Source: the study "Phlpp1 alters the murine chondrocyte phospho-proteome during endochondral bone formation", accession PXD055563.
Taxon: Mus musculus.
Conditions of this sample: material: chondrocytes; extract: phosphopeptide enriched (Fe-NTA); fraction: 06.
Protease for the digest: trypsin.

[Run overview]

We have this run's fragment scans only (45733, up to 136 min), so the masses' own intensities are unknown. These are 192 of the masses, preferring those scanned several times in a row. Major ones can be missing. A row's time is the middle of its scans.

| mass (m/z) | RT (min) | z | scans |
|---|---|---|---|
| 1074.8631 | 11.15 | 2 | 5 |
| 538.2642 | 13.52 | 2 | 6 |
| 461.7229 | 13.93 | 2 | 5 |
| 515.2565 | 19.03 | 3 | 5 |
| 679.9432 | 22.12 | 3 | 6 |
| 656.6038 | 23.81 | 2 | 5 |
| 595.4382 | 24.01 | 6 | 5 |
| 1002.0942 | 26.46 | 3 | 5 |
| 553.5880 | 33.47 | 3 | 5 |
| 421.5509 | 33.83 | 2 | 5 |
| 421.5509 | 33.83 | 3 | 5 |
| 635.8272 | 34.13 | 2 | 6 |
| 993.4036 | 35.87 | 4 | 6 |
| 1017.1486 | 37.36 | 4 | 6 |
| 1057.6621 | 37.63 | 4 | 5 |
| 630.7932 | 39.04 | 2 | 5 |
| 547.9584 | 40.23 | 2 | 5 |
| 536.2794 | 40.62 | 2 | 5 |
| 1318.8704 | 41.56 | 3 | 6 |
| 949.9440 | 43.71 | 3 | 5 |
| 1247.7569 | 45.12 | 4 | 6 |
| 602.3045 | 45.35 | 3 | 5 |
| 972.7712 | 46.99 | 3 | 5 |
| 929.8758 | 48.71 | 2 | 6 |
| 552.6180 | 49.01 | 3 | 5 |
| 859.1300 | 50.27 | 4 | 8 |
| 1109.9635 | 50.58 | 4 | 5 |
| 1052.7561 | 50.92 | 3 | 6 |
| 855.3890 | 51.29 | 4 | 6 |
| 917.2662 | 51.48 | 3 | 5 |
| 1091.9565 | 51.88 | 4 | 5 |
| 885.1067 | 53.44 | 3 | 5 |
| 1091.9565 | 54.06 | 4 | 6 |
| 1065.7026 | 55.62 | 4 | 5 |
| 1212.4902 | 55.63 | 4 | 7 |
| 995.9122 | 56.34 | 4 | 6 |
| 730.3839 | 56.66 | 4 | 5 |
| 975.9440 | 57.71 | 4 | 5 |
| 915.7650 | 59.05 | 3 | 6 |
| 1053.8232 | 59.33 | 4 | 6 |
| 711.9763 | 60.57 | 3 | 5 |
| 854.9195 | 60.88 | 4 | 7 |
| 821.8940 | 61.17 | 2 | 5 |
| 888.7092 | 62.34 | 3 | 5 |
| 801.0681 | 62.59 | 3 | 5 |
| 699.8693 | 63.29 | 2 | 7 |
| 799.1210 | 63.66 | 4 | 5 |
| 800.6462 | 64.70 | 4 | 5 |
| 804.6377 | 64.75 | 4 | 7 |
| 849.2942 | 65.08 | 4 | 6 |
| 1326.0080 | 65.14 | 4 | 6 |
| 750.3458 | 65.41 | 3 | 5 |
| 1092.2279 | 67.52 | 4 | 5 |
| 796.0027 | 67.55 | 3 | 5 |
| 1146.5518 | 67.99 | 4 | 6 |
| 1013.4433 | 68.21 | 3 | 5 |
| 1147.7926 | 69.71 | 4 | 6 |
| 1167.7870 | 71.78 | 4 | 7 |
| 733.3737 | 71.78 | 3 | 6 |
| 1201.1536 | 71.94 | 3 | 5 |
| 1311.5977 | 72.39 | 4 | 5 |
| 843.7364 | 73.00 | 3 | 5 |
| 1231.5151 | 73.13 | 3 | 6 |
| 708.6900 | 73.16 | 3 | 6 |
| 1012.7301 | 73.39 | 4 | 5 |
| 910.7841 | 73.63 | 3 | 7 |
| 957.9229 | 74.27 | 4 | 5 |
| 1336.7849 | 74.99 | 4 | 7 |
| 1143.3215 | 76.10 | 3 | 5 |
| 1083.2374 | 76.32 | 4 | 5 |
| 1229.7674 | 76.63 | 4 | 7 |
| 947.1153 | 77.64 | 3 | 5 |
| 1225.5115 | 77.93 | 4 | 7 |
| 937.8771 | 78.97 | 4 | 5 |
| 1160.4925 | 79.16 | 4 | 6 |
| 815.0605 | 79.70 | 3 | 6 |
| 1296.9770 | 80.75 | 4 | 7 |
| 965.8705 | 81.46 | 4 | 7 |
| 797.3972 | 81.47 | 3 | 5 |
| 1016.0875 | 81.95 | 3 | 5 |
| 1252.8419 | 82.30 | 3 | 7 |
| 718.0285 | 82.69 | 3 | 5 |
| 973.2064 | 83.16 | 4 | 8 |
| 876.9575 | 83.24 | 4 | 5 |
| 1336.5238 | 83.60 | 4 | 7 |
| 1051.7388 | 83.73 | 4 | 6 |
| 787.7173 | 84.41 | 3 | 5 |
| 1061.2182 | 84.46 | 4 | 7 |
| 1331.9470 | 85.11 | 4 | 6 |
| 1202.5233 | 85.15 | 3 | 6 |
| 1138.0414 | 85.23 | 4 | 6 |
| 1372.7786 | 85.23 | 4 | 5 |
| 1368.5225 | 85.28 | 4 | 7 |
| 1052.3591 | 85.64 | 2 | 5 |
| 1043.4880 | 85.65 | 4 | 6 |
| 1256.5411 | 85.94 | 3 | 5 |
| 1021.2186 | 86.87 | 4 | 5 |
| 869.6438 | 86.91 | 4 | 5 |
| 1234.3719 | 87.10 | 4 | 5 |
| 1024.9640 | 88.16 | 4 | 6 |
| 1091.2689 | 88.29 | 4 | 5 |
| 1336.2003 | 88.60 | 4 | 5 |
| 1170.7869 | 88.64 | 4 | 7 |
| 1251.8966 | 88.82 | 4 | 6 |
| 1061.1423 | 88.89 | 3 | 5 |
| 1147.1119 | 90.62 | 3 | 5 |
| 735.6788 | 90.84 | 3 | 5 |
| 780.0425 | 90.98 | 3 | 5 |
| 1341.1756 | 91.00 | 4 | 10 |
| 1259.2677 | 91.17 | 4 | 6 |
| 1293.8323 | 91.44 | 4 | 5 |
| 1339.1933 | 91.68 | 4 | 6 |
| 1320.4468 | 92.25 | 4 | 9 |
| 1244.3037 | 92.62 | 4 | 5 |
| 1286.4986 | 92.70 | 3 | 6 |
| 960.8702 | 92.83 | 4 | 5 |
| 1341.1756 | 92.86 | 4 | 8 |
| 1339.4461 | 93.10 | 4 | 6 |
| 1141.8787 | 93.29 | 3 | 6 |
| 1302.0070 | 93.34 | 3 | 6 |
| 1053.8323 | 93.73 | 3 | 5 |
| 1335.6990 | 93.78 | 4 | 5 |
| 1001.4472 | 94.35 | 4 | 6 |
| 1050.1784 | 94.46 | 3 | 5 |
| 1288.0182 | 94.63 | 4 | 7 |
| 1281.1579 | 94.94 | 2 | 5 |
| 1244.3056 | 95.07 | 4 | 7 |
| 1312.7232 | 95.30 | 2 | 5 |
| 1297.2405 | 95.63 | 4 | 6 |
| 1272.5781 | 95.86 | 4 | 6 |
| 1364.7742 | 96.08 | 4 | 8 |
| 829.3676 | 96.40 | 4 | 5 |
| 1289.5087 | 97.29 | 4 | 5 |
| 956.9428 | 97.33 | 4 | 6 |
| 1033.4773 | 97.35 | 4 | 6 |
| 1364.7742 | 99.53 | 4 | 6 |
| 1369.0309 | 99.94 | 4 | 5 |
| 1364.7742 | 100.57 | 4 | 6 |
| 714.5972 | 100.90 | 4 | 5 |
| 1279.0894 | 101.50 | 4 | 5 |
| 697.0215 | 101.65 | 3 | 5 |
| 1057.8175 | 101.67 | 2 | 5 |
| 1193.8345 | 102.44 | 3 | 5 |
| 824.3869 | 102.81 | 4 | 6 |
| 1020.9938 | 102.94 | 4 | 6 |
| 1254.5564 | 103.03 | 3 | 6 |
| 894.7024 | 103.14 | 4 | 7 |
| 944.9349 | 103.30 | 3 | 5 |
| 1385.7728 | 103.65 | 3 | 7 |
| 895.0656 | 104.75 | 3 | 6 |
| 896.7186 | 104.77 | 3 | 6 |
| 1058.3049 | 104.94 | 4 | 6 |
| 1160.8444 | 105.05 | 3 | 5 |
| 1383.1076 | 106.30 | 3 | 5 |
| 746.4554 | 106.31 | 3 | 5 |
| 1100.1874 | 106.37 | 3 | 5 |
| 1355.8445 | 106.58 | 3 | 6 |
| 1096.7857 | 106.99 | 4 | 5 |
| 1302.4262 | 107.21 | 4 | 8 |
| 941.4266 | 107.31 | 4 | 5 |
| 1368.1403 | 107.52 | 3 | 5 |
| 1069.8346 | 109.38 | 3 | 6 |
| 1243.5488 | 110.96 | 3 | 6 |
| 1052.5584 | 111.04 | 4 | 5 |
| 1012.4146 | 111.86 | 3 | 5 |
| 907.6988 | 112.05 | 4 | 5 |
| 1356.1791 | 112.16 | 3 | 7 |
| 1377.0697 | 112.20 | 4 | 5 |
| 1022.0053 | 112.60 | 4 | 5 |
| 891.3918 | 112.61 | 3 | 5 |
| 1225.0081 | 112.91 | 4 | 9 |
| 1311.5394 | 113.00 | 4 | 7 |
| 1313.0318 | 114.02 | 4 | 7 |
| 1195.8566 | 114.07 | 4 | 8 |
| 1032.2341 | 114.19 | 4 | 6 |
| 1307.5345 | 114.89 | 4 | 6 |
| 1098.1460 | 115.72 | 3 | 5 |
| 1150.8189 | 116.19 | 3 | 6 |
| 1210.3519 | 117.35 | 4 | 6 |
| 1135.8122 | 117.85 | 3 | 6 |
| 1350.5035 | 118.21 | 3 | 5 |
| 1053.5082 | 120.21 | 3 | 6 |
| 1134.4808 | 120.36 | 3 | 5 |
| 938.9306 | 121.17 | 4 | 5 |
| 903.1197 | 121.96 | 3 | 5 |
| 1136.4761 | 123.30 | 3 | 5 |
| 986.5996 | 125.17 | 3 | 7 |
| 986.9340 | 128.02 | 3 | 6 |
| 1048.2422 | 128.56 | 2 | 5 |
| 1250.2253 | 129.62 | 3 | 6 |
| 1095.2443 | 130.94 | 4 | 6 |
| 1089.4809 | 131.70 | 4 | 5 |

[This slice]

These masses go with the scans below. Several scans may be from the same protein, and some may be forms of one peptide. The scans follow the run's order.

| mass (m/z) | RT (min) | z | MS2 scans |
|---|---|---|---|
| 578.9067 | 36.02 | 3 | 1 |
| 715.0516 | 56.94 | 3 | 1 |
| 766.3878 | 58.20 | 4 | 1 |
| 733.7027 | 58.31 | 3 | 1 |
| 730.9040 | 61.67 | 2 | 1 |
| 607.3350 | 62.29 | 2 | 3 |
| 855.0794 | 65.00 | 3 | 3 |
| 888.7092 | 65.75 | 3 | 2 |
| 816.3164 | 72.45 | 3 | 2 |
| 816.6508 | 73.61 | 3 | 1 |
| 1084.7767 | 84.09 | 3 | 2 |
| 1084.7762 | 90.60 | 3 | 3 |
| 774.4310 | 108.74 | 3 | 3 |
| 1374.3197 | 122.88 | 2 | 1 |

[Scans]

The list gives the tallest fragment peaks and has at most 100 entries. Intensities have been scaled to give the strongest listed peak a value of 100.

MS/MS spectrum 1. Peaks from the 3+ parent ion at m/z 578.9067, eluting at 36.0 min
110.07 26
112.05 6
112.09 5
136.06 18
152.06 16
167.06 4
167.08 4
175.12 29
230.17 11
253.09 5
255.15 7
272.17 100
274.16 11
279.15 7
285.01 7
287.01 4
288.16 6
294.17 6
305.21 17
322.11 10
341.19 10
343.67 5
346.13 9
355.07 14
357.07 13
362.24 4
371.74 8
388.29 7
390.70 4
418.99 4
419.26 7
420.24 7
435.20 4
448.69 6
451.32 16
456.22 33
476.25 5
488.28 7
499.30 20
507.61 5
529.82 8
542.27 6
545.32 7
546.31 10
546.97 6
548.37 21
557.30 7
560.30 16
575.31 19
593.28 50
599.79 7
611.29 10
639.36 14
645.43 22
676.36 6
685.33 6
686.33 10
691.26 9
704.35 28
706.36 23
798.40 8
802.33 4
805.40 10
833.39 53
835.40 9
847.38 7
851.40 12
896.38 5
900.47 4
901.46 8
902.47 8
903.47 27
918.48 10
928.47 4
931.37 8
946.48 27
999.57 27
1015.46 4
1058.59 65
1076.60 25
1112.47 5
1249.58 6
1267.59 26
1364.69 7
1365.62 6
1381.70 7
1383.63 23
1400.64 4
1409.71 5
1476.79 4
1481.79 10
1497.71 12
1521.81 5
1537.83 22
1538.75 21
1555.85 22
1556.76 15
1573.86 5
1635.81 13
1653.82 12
Rank 1: (tmtpro)-GGS(ph)SEELHDS(ph)PR [fair]; or (tmtpro)-GGSS(ph)EELHDS(ph)PR [speculative]
From: Hepatoma-derived growth factor-related protein 2 (Hdgfl2, Q3UMU9)
Fragment assignments for the leading candidate: y2 = 272.17; b6-H3PO4 = 833.39; y5-H3PO4 = 593.28; y4-H3PO4 = 456.22; y1 = 175.12; b5-H3PO4 = 704.35; b7-H3PO4 = 946.48; Imm-H = 110.07; y6-H3PO4 = 706.36; b4-H3PO4 = 575.31; whole tag = 305.21; y3-H3PO4 = 341.19; y5 = 691.26; y7-H3PO4 = 835.40; y5²⁺ = 346.13; b6 = 931.37; b3-H3PO4 = 488.28; y2-NH3 = 255.15; b9-H3PO4²⁺ = 599.79; b2 = 419.26; b8-H3PO4²⁺ = 542.27; Imm-R-NH3 = 112.09; b5 = 802.33; b1 = 362.24

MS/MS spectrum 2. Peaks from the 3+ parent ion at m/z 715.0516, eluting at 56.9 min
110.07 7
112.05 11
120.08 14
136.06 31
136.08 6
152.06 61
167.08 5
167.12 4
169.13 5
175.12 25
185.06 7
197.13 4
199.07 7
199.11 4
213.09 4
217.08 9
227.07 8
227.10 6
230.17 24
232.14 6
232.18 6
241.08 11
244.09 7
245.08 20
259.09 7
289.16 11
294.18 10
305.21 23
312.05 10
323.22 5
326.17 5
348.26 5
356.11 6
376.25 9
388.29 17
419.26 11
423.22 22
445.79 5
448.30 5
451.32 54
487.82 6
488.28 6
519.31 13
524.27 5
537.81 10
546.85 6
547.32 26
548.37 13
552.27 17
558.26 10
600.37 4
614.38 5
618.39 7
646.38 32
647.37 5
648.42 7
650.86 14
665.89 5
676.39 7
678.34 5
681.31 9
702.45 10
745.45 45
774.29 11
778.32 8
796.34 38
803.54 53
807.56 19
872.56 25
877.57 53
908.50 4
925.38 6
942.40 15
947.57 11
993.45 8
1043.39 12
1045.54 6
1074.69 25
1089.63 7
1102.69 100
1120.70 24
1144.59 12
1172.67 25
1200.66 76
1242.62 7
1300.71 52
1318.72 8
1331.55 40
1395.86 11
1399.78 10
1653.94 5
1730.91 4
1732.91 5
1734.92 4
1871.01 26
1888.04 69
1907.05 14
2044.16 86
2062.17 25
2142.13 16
Rank 1: (tmtpro)-NQVVPESDS(ph)PVK(tmtpro)R [good]; or (tmtpro)-NQVVPES(ph)DSPVK(tmtpro)R [speculative]
From: DNA ligase 1 (Lig1, P37913)
Fragment assignments for the leading candidate: y4 = 803.54; y9-H3PO4 = 1300.71; b4 = 745.45; b3 = 646.38; b2 = 547.32; y1 = 175.12; y5-H3PO4 = 872.56; whole tag = 305.21; y9-H3PO4²⁺ = 650.86; b1 = 419.26; y7-H3PO4²⁺ = 537.81; y10-H3PO4 = 1399.78; a3 = 618.39; b9-H3PO4 = 1242.62; int(VPE) = 326.17

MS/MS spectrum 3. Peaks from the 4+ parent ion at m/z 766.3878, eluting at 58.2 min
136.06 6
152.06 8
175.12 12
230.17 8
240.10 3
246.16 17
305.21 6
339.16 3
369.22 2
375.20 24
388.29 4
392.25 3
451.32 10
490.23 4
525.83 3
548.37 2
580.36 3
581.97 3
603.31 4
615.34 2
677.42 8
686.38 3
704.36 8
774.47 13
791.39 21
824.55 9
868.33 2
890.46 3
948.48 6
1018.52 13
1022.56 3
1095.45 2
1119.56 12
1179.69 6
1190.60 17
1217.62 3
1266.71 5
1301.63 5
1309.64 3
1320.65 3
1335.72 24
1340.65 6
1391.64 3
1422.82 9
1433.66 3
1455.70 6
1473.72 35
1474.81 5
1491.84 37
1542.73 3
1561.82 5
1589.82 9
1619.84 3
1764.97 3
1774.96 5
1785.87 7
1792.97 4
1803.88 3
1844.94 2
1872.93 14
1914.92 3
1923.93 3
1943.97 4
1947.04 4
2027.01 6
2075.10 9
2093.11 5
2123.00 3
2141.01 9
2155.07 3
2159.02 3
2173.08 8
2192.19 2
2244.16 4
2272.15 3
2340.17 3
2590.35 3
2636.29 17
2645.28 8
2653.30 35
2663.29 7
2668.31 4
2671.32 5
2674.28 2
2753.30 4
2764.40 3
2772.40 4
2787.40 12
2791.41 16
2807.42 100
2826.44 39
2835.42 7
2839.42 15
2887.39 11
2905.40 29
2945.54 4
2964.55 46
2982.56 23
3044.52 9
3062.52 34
Rank 1: (tmtpro)-SK(tmtpro)PEESRS(ph)PGEATAGVSTLDEAR [firm]
From: Lysine-specific demethylase 4B (Kdm4b, Q91VY5)
Fragment assignments: b8-H3PO4 = 1491.84; y15 = 1473.72; precursor = 3062.52; y3 = 375.20; y7 = 791.39; y12 = 1190.60; y2 = 246.16; b11 = 1872.93; y10 = 1018.52; y11 = 1119.56; y1 = 175.12; b7 = 1422.82; b15-H3PO4 = 2075.10; b2 = 824.55; y21-H3PO4 = 2141.01; b8 = 1589.82; b15 = 2173.08; y6 = 704.36; y18-H3PO4 = 1785.87; whole tag = 305.21; b5 = 1179.69; b13-H2O = 2027.01; y15-H2O = 1455.70; a8 = 1561.82; y13-H2O = 1301.63; b11-H3PO4 = 1774.96; b6 = 1266.71; b13-H3PO4 = 1947.04; b12 = 1943.97; y4 = 490.23; y5 = 603.31; a16 = 2244.16; b20-H3PO4 = 2590.35; b1 = 392.25; y19-H3PO4 = 1914.92; y8 = 890.46; b10³⁺ = 581.97; b16 = 2272.15; y16-H3PO4 = 1542.73; b4²⁺ = 525.83; b15-H2O = 2155.07; a11 = 1844.94

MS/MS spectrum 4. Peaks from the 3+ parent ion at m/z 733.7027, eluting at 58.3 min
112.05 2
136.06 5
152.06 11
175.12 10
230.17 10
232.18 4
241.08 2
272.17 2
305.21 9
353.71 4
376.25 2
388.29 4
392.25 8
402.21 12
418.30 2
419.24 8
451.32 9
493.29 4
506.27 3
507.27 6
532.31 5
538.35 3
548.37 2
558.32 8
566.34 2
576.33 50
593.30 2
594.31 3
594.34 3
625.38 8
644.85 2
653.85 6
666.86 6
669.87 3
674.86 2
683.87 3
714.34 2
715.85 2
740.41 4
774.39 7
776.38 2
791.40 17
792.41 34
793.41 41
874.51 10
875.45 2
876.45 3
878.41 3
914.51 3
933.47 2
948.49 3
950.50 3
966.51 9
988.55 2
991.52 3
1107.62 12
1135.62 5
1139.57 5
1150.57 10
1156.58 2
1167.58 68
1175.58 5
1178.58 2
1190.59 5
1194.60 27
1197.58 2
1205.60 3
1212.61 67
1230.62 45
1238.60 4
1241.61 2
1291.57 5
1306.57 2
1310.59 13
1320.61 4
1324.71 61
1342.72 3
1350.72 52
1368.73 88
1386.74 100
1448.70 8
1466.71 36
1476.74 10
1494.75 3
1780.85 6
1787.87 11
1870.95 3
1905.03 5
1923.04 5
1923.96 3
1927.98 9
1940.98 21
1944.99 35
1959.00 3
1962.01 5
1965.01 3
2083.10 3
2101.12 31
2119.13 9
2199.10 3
Rank 1: (tmtpro)-ASSRVS(ph)GGFPEDSSK(tmtpro) [fair]; or (tmtpro)-ASS(ph)RVSGGFPEDSSK(tmtpro) [speculative]
From: Syntaxin-7 (Stx7, O70439)
Fragment assignments for the leading candidate: b12-H3PO4 = 1476.74; b6-H3PO4 = 874.51; y6 = 966.51; y1 = 451.32; whole tag = 305.21; y3 = 625.38; b3-H2O = 532.31; b9-H3PO4 = 1135.62; y4 = 740.41; b4²⁺ = 353.71; y2 = 538.35; precursor = 2199.10; y6-H2O = 948.49; b1 = 376.25; b8-H3PO4 = 988.55

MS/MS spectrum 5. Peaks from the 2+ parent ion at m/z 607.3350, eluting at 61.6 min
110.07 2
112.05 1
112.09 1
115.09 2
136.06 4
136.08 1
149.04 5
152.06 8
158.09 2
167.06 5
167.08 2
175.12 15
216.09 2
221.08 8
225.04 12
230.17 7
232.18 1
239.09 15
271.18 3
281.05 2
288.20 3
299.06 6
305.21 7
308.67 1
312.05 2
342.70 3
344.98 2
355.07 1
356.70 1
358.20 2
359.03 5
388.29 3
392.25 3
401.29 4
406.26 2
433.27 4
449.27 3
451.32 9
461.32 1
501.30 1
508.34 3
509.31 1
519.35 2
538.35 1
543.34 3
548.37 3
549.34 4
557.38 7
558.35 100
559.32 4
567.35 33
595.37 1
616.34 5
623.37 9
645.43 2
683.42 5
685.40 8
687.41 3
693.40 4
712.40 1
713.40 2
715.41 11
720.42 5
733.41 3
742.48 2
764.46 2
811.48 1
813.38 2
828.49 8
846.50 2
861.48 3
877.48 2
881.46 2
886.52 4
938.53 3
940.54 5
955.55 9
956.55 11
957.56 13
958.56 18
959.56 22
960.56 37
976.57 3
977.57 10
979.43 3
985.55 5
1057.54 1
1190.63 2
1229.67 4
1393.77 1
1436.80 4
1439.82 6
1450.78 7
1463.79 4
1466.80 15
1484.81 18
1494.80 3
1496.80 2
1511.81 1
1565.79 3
Rank 1: (tmtpro)-QGS(ph)GVILR [firm]
From: Crk protein (Crk, Q8JZR2)
Fragment assignments: precursor-H3PO4²⁺ = 558.35; y1 = 175.12; b5-H3PO4 = 715.41; b6-H3PO4 = 828.49; y5 = 557.38; whole tag = 305.21; b4-H3PO4 = 616.34; y7-H3PO4 = 683.42; b1 = 433.27; b3-H3PO4 = 559.32; y3 = 401.29; y2-NH3 = 271.18; y2 = 288.20; b5 = 813.38; y1-NH3 = 158.09; Imm-R-NH3 = 112.09

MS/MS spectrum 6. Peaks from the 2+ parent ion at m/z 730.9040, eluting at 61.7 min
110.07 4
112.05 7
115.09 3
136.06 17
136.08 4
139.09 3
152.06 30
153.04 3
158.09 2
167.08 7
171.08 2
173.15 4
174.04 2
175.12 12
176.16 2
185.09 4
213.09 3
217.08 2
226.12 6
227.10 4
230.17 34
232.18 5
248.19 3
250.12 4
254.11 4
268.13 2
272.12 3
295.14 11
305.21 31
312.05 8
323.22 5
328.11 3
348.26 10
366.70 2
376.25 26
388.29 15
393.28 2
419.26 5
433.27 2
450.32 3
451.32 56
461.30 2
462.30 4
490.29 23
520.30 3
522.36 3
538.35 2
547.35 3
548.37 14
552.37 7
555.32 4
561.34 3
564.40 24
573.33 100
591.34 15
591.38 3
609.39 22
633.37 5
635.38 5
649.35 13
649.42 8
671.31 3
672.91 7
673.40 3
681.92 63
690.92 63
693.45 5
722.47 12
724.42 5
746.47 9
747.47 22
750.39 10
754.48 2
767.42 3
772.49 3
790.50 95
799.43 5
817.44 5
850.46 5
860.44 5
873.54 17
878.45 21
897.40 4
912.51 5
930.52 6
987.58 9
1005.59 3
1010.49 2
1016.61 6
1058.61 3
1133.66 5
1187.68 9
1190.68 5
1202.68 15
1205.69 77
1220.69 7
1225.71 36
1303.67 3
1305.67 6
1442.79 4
Rank 1: (tmtpro)-ANT(ph)PELK(tmtpro) [firm]
From: Protein ECT2 (Ect2, Q07139)
Fragment assignments: b3-H3PO4 = 573.33; y4 = 790.50; precursor-H3PO4²⁺ = 681.92; y1 = 451.32; whole tag = 305.21; b1 = 376.25; y2 = 564.40; b2 = 490.29; y5-H3PO4 = 873.54; a1 = 348.26; y6-H3PO4 = 987.58; b5-H3PO4 = 799.43; y3 = 693.45; b6-H3PO4 = 912.51; b5 = 897.40; a2 = 462.30; y4-H2O = 772.49; b3 = 671.31; b6 = 1010.49

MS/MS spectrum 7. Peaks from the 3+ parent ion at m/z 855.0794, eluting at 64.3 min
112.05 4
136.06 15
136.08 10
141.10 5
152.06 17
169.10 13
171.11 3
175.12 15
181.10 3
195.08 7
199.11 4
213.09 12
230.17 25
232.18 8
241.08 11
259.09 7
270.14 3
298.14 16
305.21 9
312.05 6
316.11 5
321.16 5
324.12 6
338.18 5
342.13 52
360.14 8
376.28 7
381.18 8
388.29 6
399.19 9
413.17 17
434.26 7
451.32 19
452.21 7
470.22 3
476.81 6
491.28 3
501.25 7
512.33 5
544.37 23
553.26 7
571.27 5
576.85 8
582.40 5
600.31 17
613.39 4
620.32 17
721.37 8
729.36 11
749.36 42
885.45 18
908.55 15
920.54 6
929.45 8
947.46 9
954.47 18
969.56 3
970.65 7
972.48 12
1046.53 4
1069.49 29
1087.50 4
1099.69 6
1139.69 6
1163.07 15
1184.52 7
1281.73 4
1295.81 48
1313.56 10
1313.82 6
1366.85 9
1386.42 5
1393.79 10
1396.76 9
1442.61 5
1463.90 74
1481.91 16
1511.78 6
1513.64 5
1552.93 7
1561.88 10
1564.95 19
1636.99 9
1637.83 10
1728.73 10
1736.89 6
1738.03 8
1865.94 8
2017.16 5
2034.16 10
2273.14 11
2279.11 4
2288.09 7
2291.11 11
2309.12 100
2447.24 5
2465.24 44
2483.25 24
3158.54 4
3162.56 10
Rank 1: (tmtpro)-K(tmtpro)SGAAEEDDS(ph)GVEVYYR [firm]
From: Protein RRP5 homolog (Pdcd11, Q6NS46)
Fragment assignments: y9-H3PO4 = 1069.49; y7 = 885.45; y8-H3PO4 = 954.47; y4 = 600.31; y1 = 175.12; b16-H3PO4 = 2291.11; y5 = 729.36; y11-H3PO4 = 1313.56; Imm-Y = 136.08; y16-H3PO4 = 1728.73; b11-H3PO4 = 1637.83; b8 = 1396.76; whole tag = 305.21; b13-H3PO4 = 1865.94; b6²⁺ = 576.85; y3 = 501.25; y10-H3PO4 = 1184.52; b4²⁺ = 476.81; b9 = 1511.78; b12-H3PO4 = 1736.89; y12-H3PO4 = 1442.61; y2-NH3 = 321.16; y2 = 338.18; y13-H3PO4 = 1513.64; b5²⁺ = 512.33; b7 = 1281.73

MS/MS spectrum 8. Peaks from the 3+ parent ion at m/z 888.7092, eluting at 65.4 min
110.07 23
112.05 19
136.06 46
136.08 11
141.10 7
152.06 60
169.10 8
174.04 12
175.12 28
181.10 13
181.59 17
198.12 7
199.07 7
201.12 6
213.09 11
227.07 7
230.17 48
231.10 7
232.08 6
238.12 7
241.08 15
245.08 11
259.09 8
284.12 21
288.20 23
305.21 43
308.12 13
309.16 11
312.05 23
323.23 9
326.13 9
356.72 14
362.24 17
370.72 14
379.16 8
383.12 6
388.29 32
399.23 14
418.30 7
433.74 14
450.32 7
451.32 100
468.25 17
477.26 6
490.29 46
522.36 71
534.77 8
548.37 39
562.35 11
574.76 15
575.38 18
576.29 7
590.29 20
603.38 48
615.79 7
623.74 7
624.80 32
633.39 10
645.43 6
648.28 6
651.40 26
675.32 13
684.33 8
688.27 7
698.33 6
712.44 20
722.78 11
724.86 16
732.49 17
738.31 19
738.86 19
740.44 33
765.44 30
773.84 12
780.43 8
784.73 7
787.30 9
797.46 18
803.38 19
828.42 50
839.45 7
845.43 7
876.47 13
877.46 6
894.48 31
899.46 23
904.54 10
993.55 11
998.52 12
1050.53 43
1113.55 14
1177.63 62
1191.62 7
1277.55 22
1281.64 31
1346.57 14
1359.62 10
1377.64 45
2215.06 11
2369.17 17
Rank 1: (tmtpro)-GQLHGS(ph)S(ph)DES(ph)EVENEAK(tmtpro) [firm]
From: U3 small nucleolar RNA-associated protein 18 homolog (Utp18, Q5SSI6)
Fragment assignments: y1 = 451.32; y2 = 522.36; b3 = 603.38; b2 = 490.29; whole tag = 305.21; b4 = 740.44; y5 = 894.48; y4 = 765.44; y3 = 651.40; Imm-H = 110.07; b9-H3PO4 = 1277.55; a4 = 712.44; b5 = 797.46; a3 = 575.38; b1 = 362.24; b8-H3PO4²⁺ = 574.76; b5²⁺ = 399.23; b6-H3PO4²⁺ = 433.74; b4²⁺ = 370.72; y5-H2O = 876.47; b10-H3PO4²⁺ = 722.78; y6 = 993.55; y3-H2O = 633.39; b11-H3PO4²⁺ = 787.30; b5-NH3 = 780.43; b9²⁺ = 688.27; b8²⁺ = 623.74; y8-H3PO4 = 1191.62; y5-NH3 = 877.46

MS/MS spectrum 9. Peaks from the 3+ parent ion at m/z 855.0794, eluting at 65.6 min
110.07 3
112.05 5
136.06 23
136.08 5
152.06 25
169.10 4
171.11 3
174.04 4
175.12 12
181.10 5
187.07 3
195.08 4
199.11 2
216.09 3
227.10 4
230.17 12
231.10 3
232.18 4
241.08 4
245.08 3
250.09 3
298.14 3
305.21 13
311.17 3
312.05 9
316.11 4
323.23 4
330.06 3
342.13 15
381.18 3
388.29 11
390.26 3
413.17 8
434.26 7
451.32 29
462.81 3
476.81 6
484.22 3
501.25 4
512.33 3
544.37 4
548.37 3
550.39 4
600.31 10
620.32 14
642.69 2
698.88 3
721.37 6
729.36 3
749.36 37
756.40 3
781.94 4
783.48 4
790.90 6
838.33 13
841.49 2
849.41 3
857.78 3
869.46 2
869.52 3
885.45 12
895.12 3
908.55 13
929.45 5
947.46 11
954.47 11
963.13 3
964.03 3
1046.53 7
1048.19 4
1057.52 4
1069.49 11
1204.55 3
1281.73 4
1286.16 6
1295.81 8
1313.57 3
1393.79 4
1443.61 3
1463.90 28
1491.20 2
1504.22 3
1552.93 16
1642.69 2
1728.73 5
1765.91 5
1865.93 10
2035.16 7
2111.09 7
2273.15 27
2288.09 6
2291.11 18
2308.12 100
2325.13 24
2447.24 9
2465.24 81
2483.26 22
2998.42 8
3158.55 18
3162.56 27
Same precursor as scan 7. The peaks in common include scan 7's b4²⁺, b5²⁺, b7, y1, y3, y4, y5 and y7.
Rank 1: (tmtpro)-K(tmtpro)SGAAEEDDS(ph)GVEVYYR [good]
From: Protein RRP5 homolog (Pdcd11, Q6NS46)
Fragment assignments: whole tag = 305.21; y1 = 175.12; y7 = 885.45; y9-H3PO4 = 1069.49; y8-H3PO4 = 954.47; b13-H3PO4 = 1865.93; y4 = 600.31; b10-H3PO4²⁺ = 790.90; b4²⁺ = 476.81; y16-H3PO4 = 1728.73; Imm-Y = 136.08; y3 = 501.25; b7 = 1281.73; b8²⁺ = 698.88; y5 = 729.36; precursor-NH3³⁺ = 849.41; b9²⁺ = 756.40; y11-H3PO4 = 1313.57; b5²⁺ = 512.33; y3-NH3 = 484.22

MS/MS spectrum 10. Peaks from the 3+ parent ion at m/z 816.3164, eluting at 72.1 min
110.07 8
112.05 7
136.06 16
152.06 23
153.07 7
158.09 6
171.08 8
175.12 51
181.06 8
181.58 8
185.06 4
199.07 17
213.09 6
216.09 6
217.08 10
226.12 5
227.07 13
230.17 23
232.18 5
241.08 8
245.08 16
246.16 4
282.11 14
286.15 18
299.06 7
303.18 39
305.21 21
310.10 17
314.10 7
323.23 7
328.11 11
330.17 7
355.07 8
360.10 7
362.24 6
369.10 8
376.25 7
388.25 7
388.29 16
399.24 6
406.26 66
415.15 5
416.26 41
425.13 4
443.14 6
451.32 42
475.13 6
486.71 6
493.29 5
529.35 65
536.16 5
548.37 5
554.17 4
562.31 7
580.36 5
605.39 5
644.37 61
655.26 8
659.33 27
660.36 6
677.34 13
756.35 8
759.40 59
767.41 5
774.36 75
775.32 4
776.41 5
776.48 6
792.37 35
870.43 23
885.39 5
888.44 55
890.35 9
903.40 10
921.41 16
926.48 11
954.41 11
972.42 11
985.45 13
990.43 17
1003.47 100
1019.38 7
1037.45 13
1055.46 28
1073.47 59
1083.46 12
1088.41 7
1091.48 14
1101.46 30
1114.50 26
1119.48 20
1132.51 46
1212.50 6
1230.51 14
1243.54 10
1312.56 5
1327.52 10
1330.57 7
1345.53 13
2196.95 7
Rank 1: (tmtpro)-TSS(ph)DDES(ph)EEDEDDLLQR [good]
From: U3 small nucleolar RNA-associated protein 18 homolog (Utp18, Q5SSI6)
Fragment assignments: y8 = 1003.47; b1 = 406.26; y4 = 529.35; y5 = 644.37; y6 = 759.40; y7 = 888.44; y1 = 175.12; y9 = 1132.51; y3 = 416.26; y2 = 303.18; b5-H3PO4 = 792.37; y9-H2O = 1114.50; y7-H2O = 870.43; whole tag = 305.21; y2-NH3 = 286.15; int(DE) = 245.08; b6-H3PO4 = 921.41; int(DE-H2O) = 227.07; y8-H2O = 985.45; b4-H3PO4 = 677.34; int(DE-CO) = 217.08; y10-H2O = 1243.54; b5 = 890.35; b3-H3PO4 = 562.31; y11-H3PO4 = 1330.57; b7-H3PO4 = 1088.41; b6 = 1019.38; int(DDE) = 360.10; y3-NH3 = 399.24; y1-NH3 = 158.09; int(DEDD) = 475.13; b2 = 493.29; b4 = 775.32

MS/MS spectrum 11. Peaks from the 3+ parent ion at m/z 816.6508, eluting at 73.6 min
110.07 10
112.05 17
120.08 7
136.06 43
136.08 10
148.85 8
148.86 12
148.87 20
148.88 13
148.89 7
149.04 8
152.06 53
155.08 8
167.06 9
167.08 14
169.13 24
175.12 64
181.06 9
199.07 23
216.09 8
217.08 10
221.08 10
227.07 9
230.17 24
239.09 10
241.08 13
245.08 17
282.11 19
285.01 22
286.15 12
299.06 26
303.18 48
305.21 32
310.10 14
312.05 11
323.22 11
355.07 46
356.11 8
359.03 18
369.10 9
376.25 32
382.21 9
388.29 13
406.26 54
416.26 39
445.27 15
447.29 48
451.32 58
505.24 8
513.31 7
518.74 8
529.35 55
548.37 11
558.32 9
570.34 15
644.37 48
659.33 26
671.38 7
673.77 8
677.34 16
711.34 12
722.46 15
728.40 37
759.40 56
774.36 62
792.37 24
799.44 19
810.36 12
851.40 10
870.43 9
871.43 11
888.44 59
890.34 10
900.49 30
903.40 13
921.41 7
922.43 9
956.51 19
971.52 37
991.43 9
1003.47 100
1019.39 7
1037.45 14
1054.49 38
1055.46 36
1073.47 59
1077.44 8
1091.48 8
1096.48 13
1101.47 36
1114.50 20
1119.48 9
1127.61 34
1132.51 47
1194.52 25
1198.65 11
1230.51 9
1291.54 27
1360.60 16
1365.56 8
Rank 1: (tmtpro)-TSS(ph)DDES(ph)EEDEDDLLQR picked at isotope +1 [tentative]; or (tmtpro)-TS(ph)SDDES(ph)EEDEDDLLQR picked at isotope +1 [tentative]
From: U3 small nucleolar RNA-associated protein 18 homolog (Utp18, Q5SSI6)
Fragment assignments for the leading candidate: y8 = 1003.47; y1 = 175.12; y7 = 888.44; y6 = 759.40; y4 = 529.35; b1 = 406.26; y2 = 303.18; y5 = 644.37; y9 = 1132.51; y3 = 416.26; whole tag = 305.21; b5-H3PO4 = 792.37; y9-H2O = 1114.50; b4-H3PO4 = 677.34; y2-NH3 = 286.15; y7-H2O+i = 871.43; b5 = 890.34; y7-H2O = 870.43; b6 = 1019.39; b6-H3PO4 = 921.41

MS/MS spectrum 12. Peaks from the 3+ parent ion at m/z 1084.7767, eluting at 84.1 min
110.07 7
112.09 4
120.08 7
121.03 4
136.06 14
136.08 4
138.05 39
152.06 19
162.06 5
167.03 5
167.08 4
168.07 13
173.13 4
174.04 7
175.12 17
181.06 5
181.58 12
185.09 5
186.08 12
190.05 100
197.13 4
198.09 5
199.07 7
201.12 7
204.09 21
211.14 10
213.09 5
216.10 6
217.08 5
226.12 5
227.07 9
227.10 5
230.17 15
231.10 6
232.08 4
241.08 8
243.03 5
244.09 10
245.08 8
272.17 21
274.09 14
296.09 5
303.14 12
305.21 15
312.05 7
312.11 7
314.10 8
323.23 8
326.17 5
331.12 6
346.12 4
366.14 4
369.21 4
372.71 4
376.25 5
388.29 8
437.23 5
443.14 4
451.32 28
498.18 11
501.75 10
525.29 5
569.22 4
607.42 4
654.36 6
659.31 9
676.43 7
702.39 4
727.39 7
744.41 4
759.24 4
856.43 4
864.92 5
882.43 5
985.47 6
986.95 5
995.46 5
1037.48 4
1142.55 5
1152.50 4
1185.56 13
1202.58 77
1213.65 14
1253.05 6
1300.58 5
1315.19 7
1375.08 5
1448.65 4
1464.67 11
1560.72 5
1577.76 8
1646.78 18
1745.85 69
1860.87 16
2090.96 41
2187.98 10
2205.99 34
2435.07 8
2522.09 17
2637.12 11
Rank 1: (ac)-M(ox)LSQDSNDDTEDVS(ph)LFDAEEETTNRPR [good]
From: Golgi apparatus membrane protein TVP23 homolog B (Tvp23b, Q9D8T4)
Fragment assignments: b1 = 190.05; y10 = 1202.58; y15-H3PO4 = 1745.85; y18-H3PO4 = 2090.96; y19-H3PO4 = 2205.99; y2 = 272.17; y14-H3PO4 = 1646.78; y22-H3PO4 = 2522.09; y1 = 175.12; y16-H3PO4 = 1860.87; y10-NH3 = 1185.56; b2 = 303.14; y23-H3PO4 = 2637.12; y12 = 1464.67; int(QD) = 244.09; y8²⁺ = 501.75; y11²⁺ = 659.31; int(ED-H2O) = 227.07; y21-H3PO4 = 2435.07; y13 = 1577.76; int(ED) = 245.08; y6-NH3 = 727.39; Imm-F = 120.08; int(LS) = 201.12; int(DT-H2O) = 199.07; int(SQD) = 331.12; y8-NH3 = 985.47; int(SQ) = 216.10; int(TE) = 231.10; int(TE-H2O) = 213.09; y17-H3PO4²⁺ = 995.46; y7²⁺ = 437.23; y11-NH3 = 1300.58; int(DT) = 217.08; int(SQ-H2O) = 198.09; y4-NH3 = 525.29; a1 = 162.06; y13-NH3 = 1560.72; b3-CH4SO = 326.17; int(DTE) = 346.12; y7-NH3 = 856.43; y6 = 744.41; int(LS-CO) = 173.13; y6²⁺ = 372.71; Imm-R-NH3 = 112.09

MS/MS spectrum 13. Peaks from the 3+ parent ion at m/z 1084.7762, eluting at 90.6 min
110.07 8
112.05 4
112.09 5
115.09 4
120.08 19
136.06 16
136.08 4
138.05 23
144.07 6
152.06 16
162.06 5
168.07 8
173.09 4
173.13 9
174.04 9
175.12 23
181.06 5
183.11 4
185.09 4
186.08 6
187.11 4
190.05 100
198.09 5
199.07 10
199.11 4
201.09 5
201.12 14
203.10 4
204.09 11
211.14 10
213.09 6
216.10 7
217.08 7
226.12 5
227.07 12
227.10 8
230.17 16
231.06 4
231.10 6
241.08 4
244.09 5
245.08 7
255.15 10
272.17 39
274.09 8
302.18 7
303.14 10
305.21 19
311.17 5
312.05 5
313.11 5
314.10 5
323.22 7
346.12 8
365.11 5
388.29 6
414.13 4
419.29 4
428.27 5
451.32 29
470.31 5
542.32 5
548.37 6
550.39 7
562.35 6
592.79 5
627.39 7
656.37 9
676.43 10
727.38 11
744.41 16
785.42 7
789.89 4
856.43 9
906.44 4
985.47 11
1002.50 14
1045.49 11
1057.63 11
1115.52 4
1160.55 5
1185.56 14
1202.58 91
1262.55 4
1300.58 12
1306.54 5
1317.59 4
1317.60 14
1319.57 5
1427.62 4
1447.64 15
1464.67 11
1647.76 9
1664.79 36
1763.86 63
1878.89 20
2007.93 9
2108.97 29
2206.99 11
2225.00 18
The same precursor as scan 12, but 7 min later. A modification may sit on another residue here, which would move the fragments between the two sites. Recurring here: that scan's b1, b2, y1, y2, y6, y10 and y12.
Rank 1: (ac)-M(ox)LS(ph)QDSNDDTEDVSLFDAEEETTNRPR [tentative]; or (ac)-M(ox)LSQDS(ph)NDDTEDVSLFDAEEETTNRPR [tentative]
From: Golgi apparatus membrane protein TVP23 homolog B (Tvp23b, Q9D8T4)
Fragment assignments for the leading candidate: b1 = 190.05; y10 = 1202.58; y15 = 1763.86; y2 = 272.17; y14 = 1664.79; y18 = 2108.97; y1 = 175.12; y16 = 1878.89; Imm-F = 120.08; y6 = 744.41; y12-NH3 = 1447.64; int(SL) = 201.12; y11 = 1317.60; y10-NH3 = 1185.56; y8 = 1002.50; int(ED-H2O) = 227.07; y11-NH3 = 1300.58; y8-NH3 = 985.47; y6-NH3 = 727.38; y19-NH3 = 2206.99; y12 = 1464.67; b2 = 303.14; y2-NH3 = 255.15; int(DT-H2O) = 199.07; y14-NH3 = 1647.76; y7-NH3 = 856.43; y17 = 2007.93; int(SL-CO) = 173.13; int(DTE) = 346.12; int(ED) = 245.08; int(TN) = 216.10; int(DT) = 217.08; int(TE-H2O) = 213.09; int(TE) = 231.10; a1 = 162.06; int(QD) = 244.09; y3 = 428.27; int(AE) = 201.09; Imm-R-NH3 = 112.09; y4 = 542.32; int(TN-H2O) = 198.09; y10-H2O²⁺ = 592.79; int(SL-H2O) = 183.11; int(TT-H2O) = 185.09; int(VS) = 187.11; int(TT) = 203.10; int(DD) = 231.06; int(AE-CO) = 173.09

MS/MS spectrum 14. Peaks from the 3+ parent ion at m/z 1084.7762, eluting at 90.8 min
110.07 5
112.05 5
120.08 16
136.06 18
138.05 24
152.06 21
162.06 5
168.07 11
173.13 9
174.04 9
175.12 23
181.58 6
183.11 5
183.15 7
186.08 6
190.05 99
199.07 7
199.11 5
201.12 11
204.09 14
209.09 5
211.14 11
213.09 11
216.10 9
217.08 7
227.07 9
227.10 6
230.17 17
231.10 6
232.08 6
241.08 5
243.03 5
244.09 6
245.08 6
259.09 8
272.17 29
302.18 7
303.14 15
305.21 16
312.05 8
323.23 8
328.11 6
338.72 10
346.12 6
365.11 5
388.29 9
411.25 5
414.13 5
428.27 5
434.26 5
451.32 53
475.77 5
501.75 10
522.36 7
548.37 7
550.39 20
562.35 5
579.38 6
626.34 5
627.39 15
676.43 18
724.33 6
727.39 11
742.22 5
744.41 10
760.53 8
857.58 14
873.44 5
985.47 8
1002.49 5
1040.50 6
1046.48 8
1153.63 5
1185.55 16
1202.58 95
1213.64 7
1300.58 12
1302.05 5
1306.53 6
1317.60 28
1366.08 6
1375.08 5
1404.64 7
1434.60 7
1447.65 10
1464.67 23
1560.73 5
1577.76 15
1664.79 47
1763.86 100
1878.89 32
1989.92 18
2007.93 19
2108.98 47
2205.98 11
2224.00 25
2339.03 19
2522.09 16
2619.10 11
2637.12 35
The same precursor as scan 12, but 7 min later. A modification may sit on another residue here, which would move the fragments between the two sites. Recurring here: scan 12's b2, y1, y2, y6, y8²⁺, y10, y12 and y13.
Rank 1: (ac)-M(ox)LS(ph)QDSNDDTEDVSLFDAEEETTNRPR [tentative]; or (ac)-M(ox)LSQDS(ph)NDDTEDVSLFDAEEETTNRPR [tentative]
From: Golgi apparatus membrane protein TVP23 homolog B (Tvp23b, Q9D8T4)
Fragment assignments for the leading candidate: y15 = 1763.86; b1 = 190.05; y10 = 1202.58; y18 = 2108.98; y14 = 1664.79; y23-H2O = 2637.12; y16 = 1878.89; y2 = 272.17; y11 = 1317.60; y19 = 2224.00; y1 = 175.12; y12 = 1464.67; y20 = 2339.03; y17 = 2007.93; y17-H2O = 1989.92; y22-H2O = 2522.09; Imm-F = 120.08; y10-NH3 = 1185.55; y13 = 1577.76; b2 = 303.14; y11-NH3 = 1300.58; y19-H2O = 2205.98; int(SL) = 201.12; int(TE-H2O) = 213.09; y6-NH3 = 727.39; y6 = 744.41; y12-NH3 = 1447.65; y8²⁺ = 501.75; int(TN) = 216.10; int(SL-CO) = 173.13; int(ED-H2O) = 227.07; y18-NH3²⁺ = 1046.48; int(EE) = 259.09; y8-NH3 = 985.47; int(DT-H2O) = 199.07; int(DT) = 217.08; int(QD) = 244.09; int(ED) = 245.08; int(DTE) = 346.12; int(DTE-H2O) = 328.11; y12-NH3²⁺ = 724.33; int(TE) = 231.10; int(EE-H2O) = 241.08; y3 = 428.27; y8 = 1002.49; y13-NH3 = 1560.73; y5-NH3 = 626.34; int(SL-H2O) = 183.11; a1 = 162.06; y3-NH3 = 411.25

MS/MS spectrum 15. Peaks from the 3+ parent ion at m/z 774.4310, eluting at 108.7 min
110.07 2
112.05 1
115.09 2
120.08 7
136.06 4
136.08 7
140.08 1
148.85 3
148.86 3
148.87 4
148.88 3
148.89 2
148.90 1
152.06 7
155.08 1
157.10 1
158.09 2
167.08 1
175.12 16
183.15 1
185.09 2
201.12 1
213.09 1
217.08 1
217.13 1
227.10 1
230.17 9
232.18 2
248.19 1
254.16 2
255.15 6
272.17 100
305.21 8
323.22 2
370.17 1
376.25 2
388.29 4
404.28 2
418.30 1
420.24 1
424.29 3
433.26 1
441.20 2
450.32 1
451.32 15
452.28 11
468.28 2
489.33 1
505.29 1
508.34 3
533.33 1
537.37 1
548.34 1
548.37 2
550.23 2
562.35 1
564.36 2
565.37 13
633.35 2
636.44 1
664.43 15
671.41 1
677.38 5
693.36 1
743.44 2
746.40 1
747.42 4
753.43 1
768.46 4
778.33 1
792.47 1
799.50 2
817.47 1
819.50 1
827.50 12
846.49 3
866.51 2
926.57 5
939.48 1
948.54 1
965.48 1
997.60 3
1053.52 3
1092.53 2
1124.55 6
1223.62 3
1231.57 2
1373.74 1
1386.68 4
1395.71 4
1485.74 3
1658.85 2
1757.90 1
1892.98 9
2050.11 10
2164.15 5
Rank 1: (tmtpro)-FLVYVANFDEK(tmtpro)DPR [firm]
From: Rab GDP dissociation inhibitor beta (Gdi2, Q61598)
Fragment assignments: y2 = 272.17; y1 = 175.12; b3 = 664.43; b2 = 565.37; b4 = 827.50; b1 = 452.28; b12 = 2050.11; whole tag = 305.21; Imm-Y = 136.08; Imm-F = 120.08; y2-NH3 = 255.15; b5 = 926.57; int(DEK(tmtpro)) = 677.38; y9 = 1395.71; b6 = 997.60; a1 = 424.29; b10-NH3 = 1485.74; y2-H2O = 254.16; y1-NH3 = 158.09; int(DP-CO) = 185.09; a4 = 799.50; int(DP) = 213.09; int(EK(tmtpro)) = 562.35; int(K(tmtpro)D) = 548.34; a3 = 636.44; a2 = 537.37; b9 = 1373.74; y5 = 948.54; y4 = 819.50; y3-NH3 = 370.17

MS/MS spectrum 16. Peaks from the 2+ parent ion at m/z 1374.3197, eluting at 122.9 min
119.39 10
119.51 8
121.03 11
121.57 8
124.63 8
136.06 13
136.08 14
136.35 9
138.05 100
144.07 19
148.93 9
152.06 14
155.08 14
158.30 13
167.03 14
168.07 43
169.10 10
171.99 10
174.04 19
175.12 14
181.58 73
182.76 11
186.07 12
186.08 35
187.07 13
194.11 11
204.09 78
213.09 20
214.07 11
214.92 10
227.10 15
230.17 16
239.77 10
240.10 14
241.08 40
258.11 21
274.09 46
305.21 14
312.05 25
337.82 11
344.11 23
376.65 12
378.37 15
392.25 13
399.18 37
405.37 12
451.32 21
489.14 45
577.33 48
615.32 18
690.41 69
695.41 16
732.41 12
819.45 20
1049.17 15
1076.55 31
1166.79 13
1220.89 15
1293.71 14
Rank 1: none found

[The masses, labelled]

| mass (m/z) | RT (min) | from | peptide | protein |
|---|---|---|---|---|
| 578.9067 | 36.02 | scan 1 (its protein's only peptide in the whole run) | (tmtpro)-GGS(ph)SEELHDS(ph)PR (site uncertain) | Hdgfl2 (rests on one peptide) |
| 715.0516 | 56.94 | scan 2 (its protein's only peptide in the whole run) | (tmtpro)-NQVVPESDS(ph)PVK(tmtpro)R (site uncertain) | Lig1 (rests on one peptide) |
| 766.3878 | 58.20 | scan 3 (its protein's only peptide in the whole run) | (tmtpro)-SK(tmtpro)PEESRS(ph)PGEATAGVSTLDEAR | Kdm4b (rests on one peptide) |
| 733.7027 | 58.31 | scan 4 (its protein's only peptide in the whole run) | (tmtpro)-ASSRVS(ph)GGFPEDSSK(tmtpro) (site uncertain) | Stx7 (rests on one peptide) |
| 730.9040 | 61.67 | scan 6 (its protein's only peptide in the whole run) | (tmtpro)-ANT(ph)PELK(tmtpro) | Ect2 (rests on one peptide) |
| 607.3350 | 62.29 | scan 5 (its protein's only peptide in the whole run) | (tmtpro)-QGS(ph)GVILR | Crk (rests on one peptide) |
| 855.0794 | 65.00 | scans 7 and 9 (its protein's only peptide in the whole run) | (tmtpro)-K(tmtpro)SGAAEEDDS(ph)GVEVYYR | Pdcd11 (rests on one peptide) |
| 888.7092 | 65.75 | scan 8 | (tmtpro)-GQLHGS(ph)S(ph)DES(ph)EVENEAK(tmtpro) | Utp18 |
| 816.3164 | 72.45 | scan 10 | (tmtpro)-TSS(ph)DDES(ph)EEDEDDLLQR | Utp18 |
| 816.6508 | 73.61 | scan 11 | (tmtpro)-TSS(ph)DDES(ph)EEDEDDLLQR picked at isotope +1 (site uncertain) | Utp18 |
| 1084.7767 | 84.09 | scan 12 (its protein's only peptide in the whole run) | (ac)-M(ox)LSQDSNDDTEDVS(ph)LFDAEEETTNRPR | Tvp23b (rests on one peptide) |
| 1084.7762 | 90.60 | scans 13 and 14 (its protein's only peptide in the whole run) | (ac)-M(ox)LS(ph)QDSNDDTEDVSLFDAEEETTNRPR (site uncertain) | Tvp23b (rests on one peptide) |
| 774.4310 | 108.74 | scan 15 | (tmtpro)-FLVYVANFDEK(tmtpro)DPR | Gdi2 |
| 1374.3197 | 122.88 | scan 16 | unknown | - |

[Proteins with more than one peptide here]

- Scans 8, 10 and 11: 2 peptides of U3 small nucleolar RNA-associated protein 18 homolog (Utp18, Q5SSI6). These scans cover residues 109-125 and 200-216 of its 552 residues.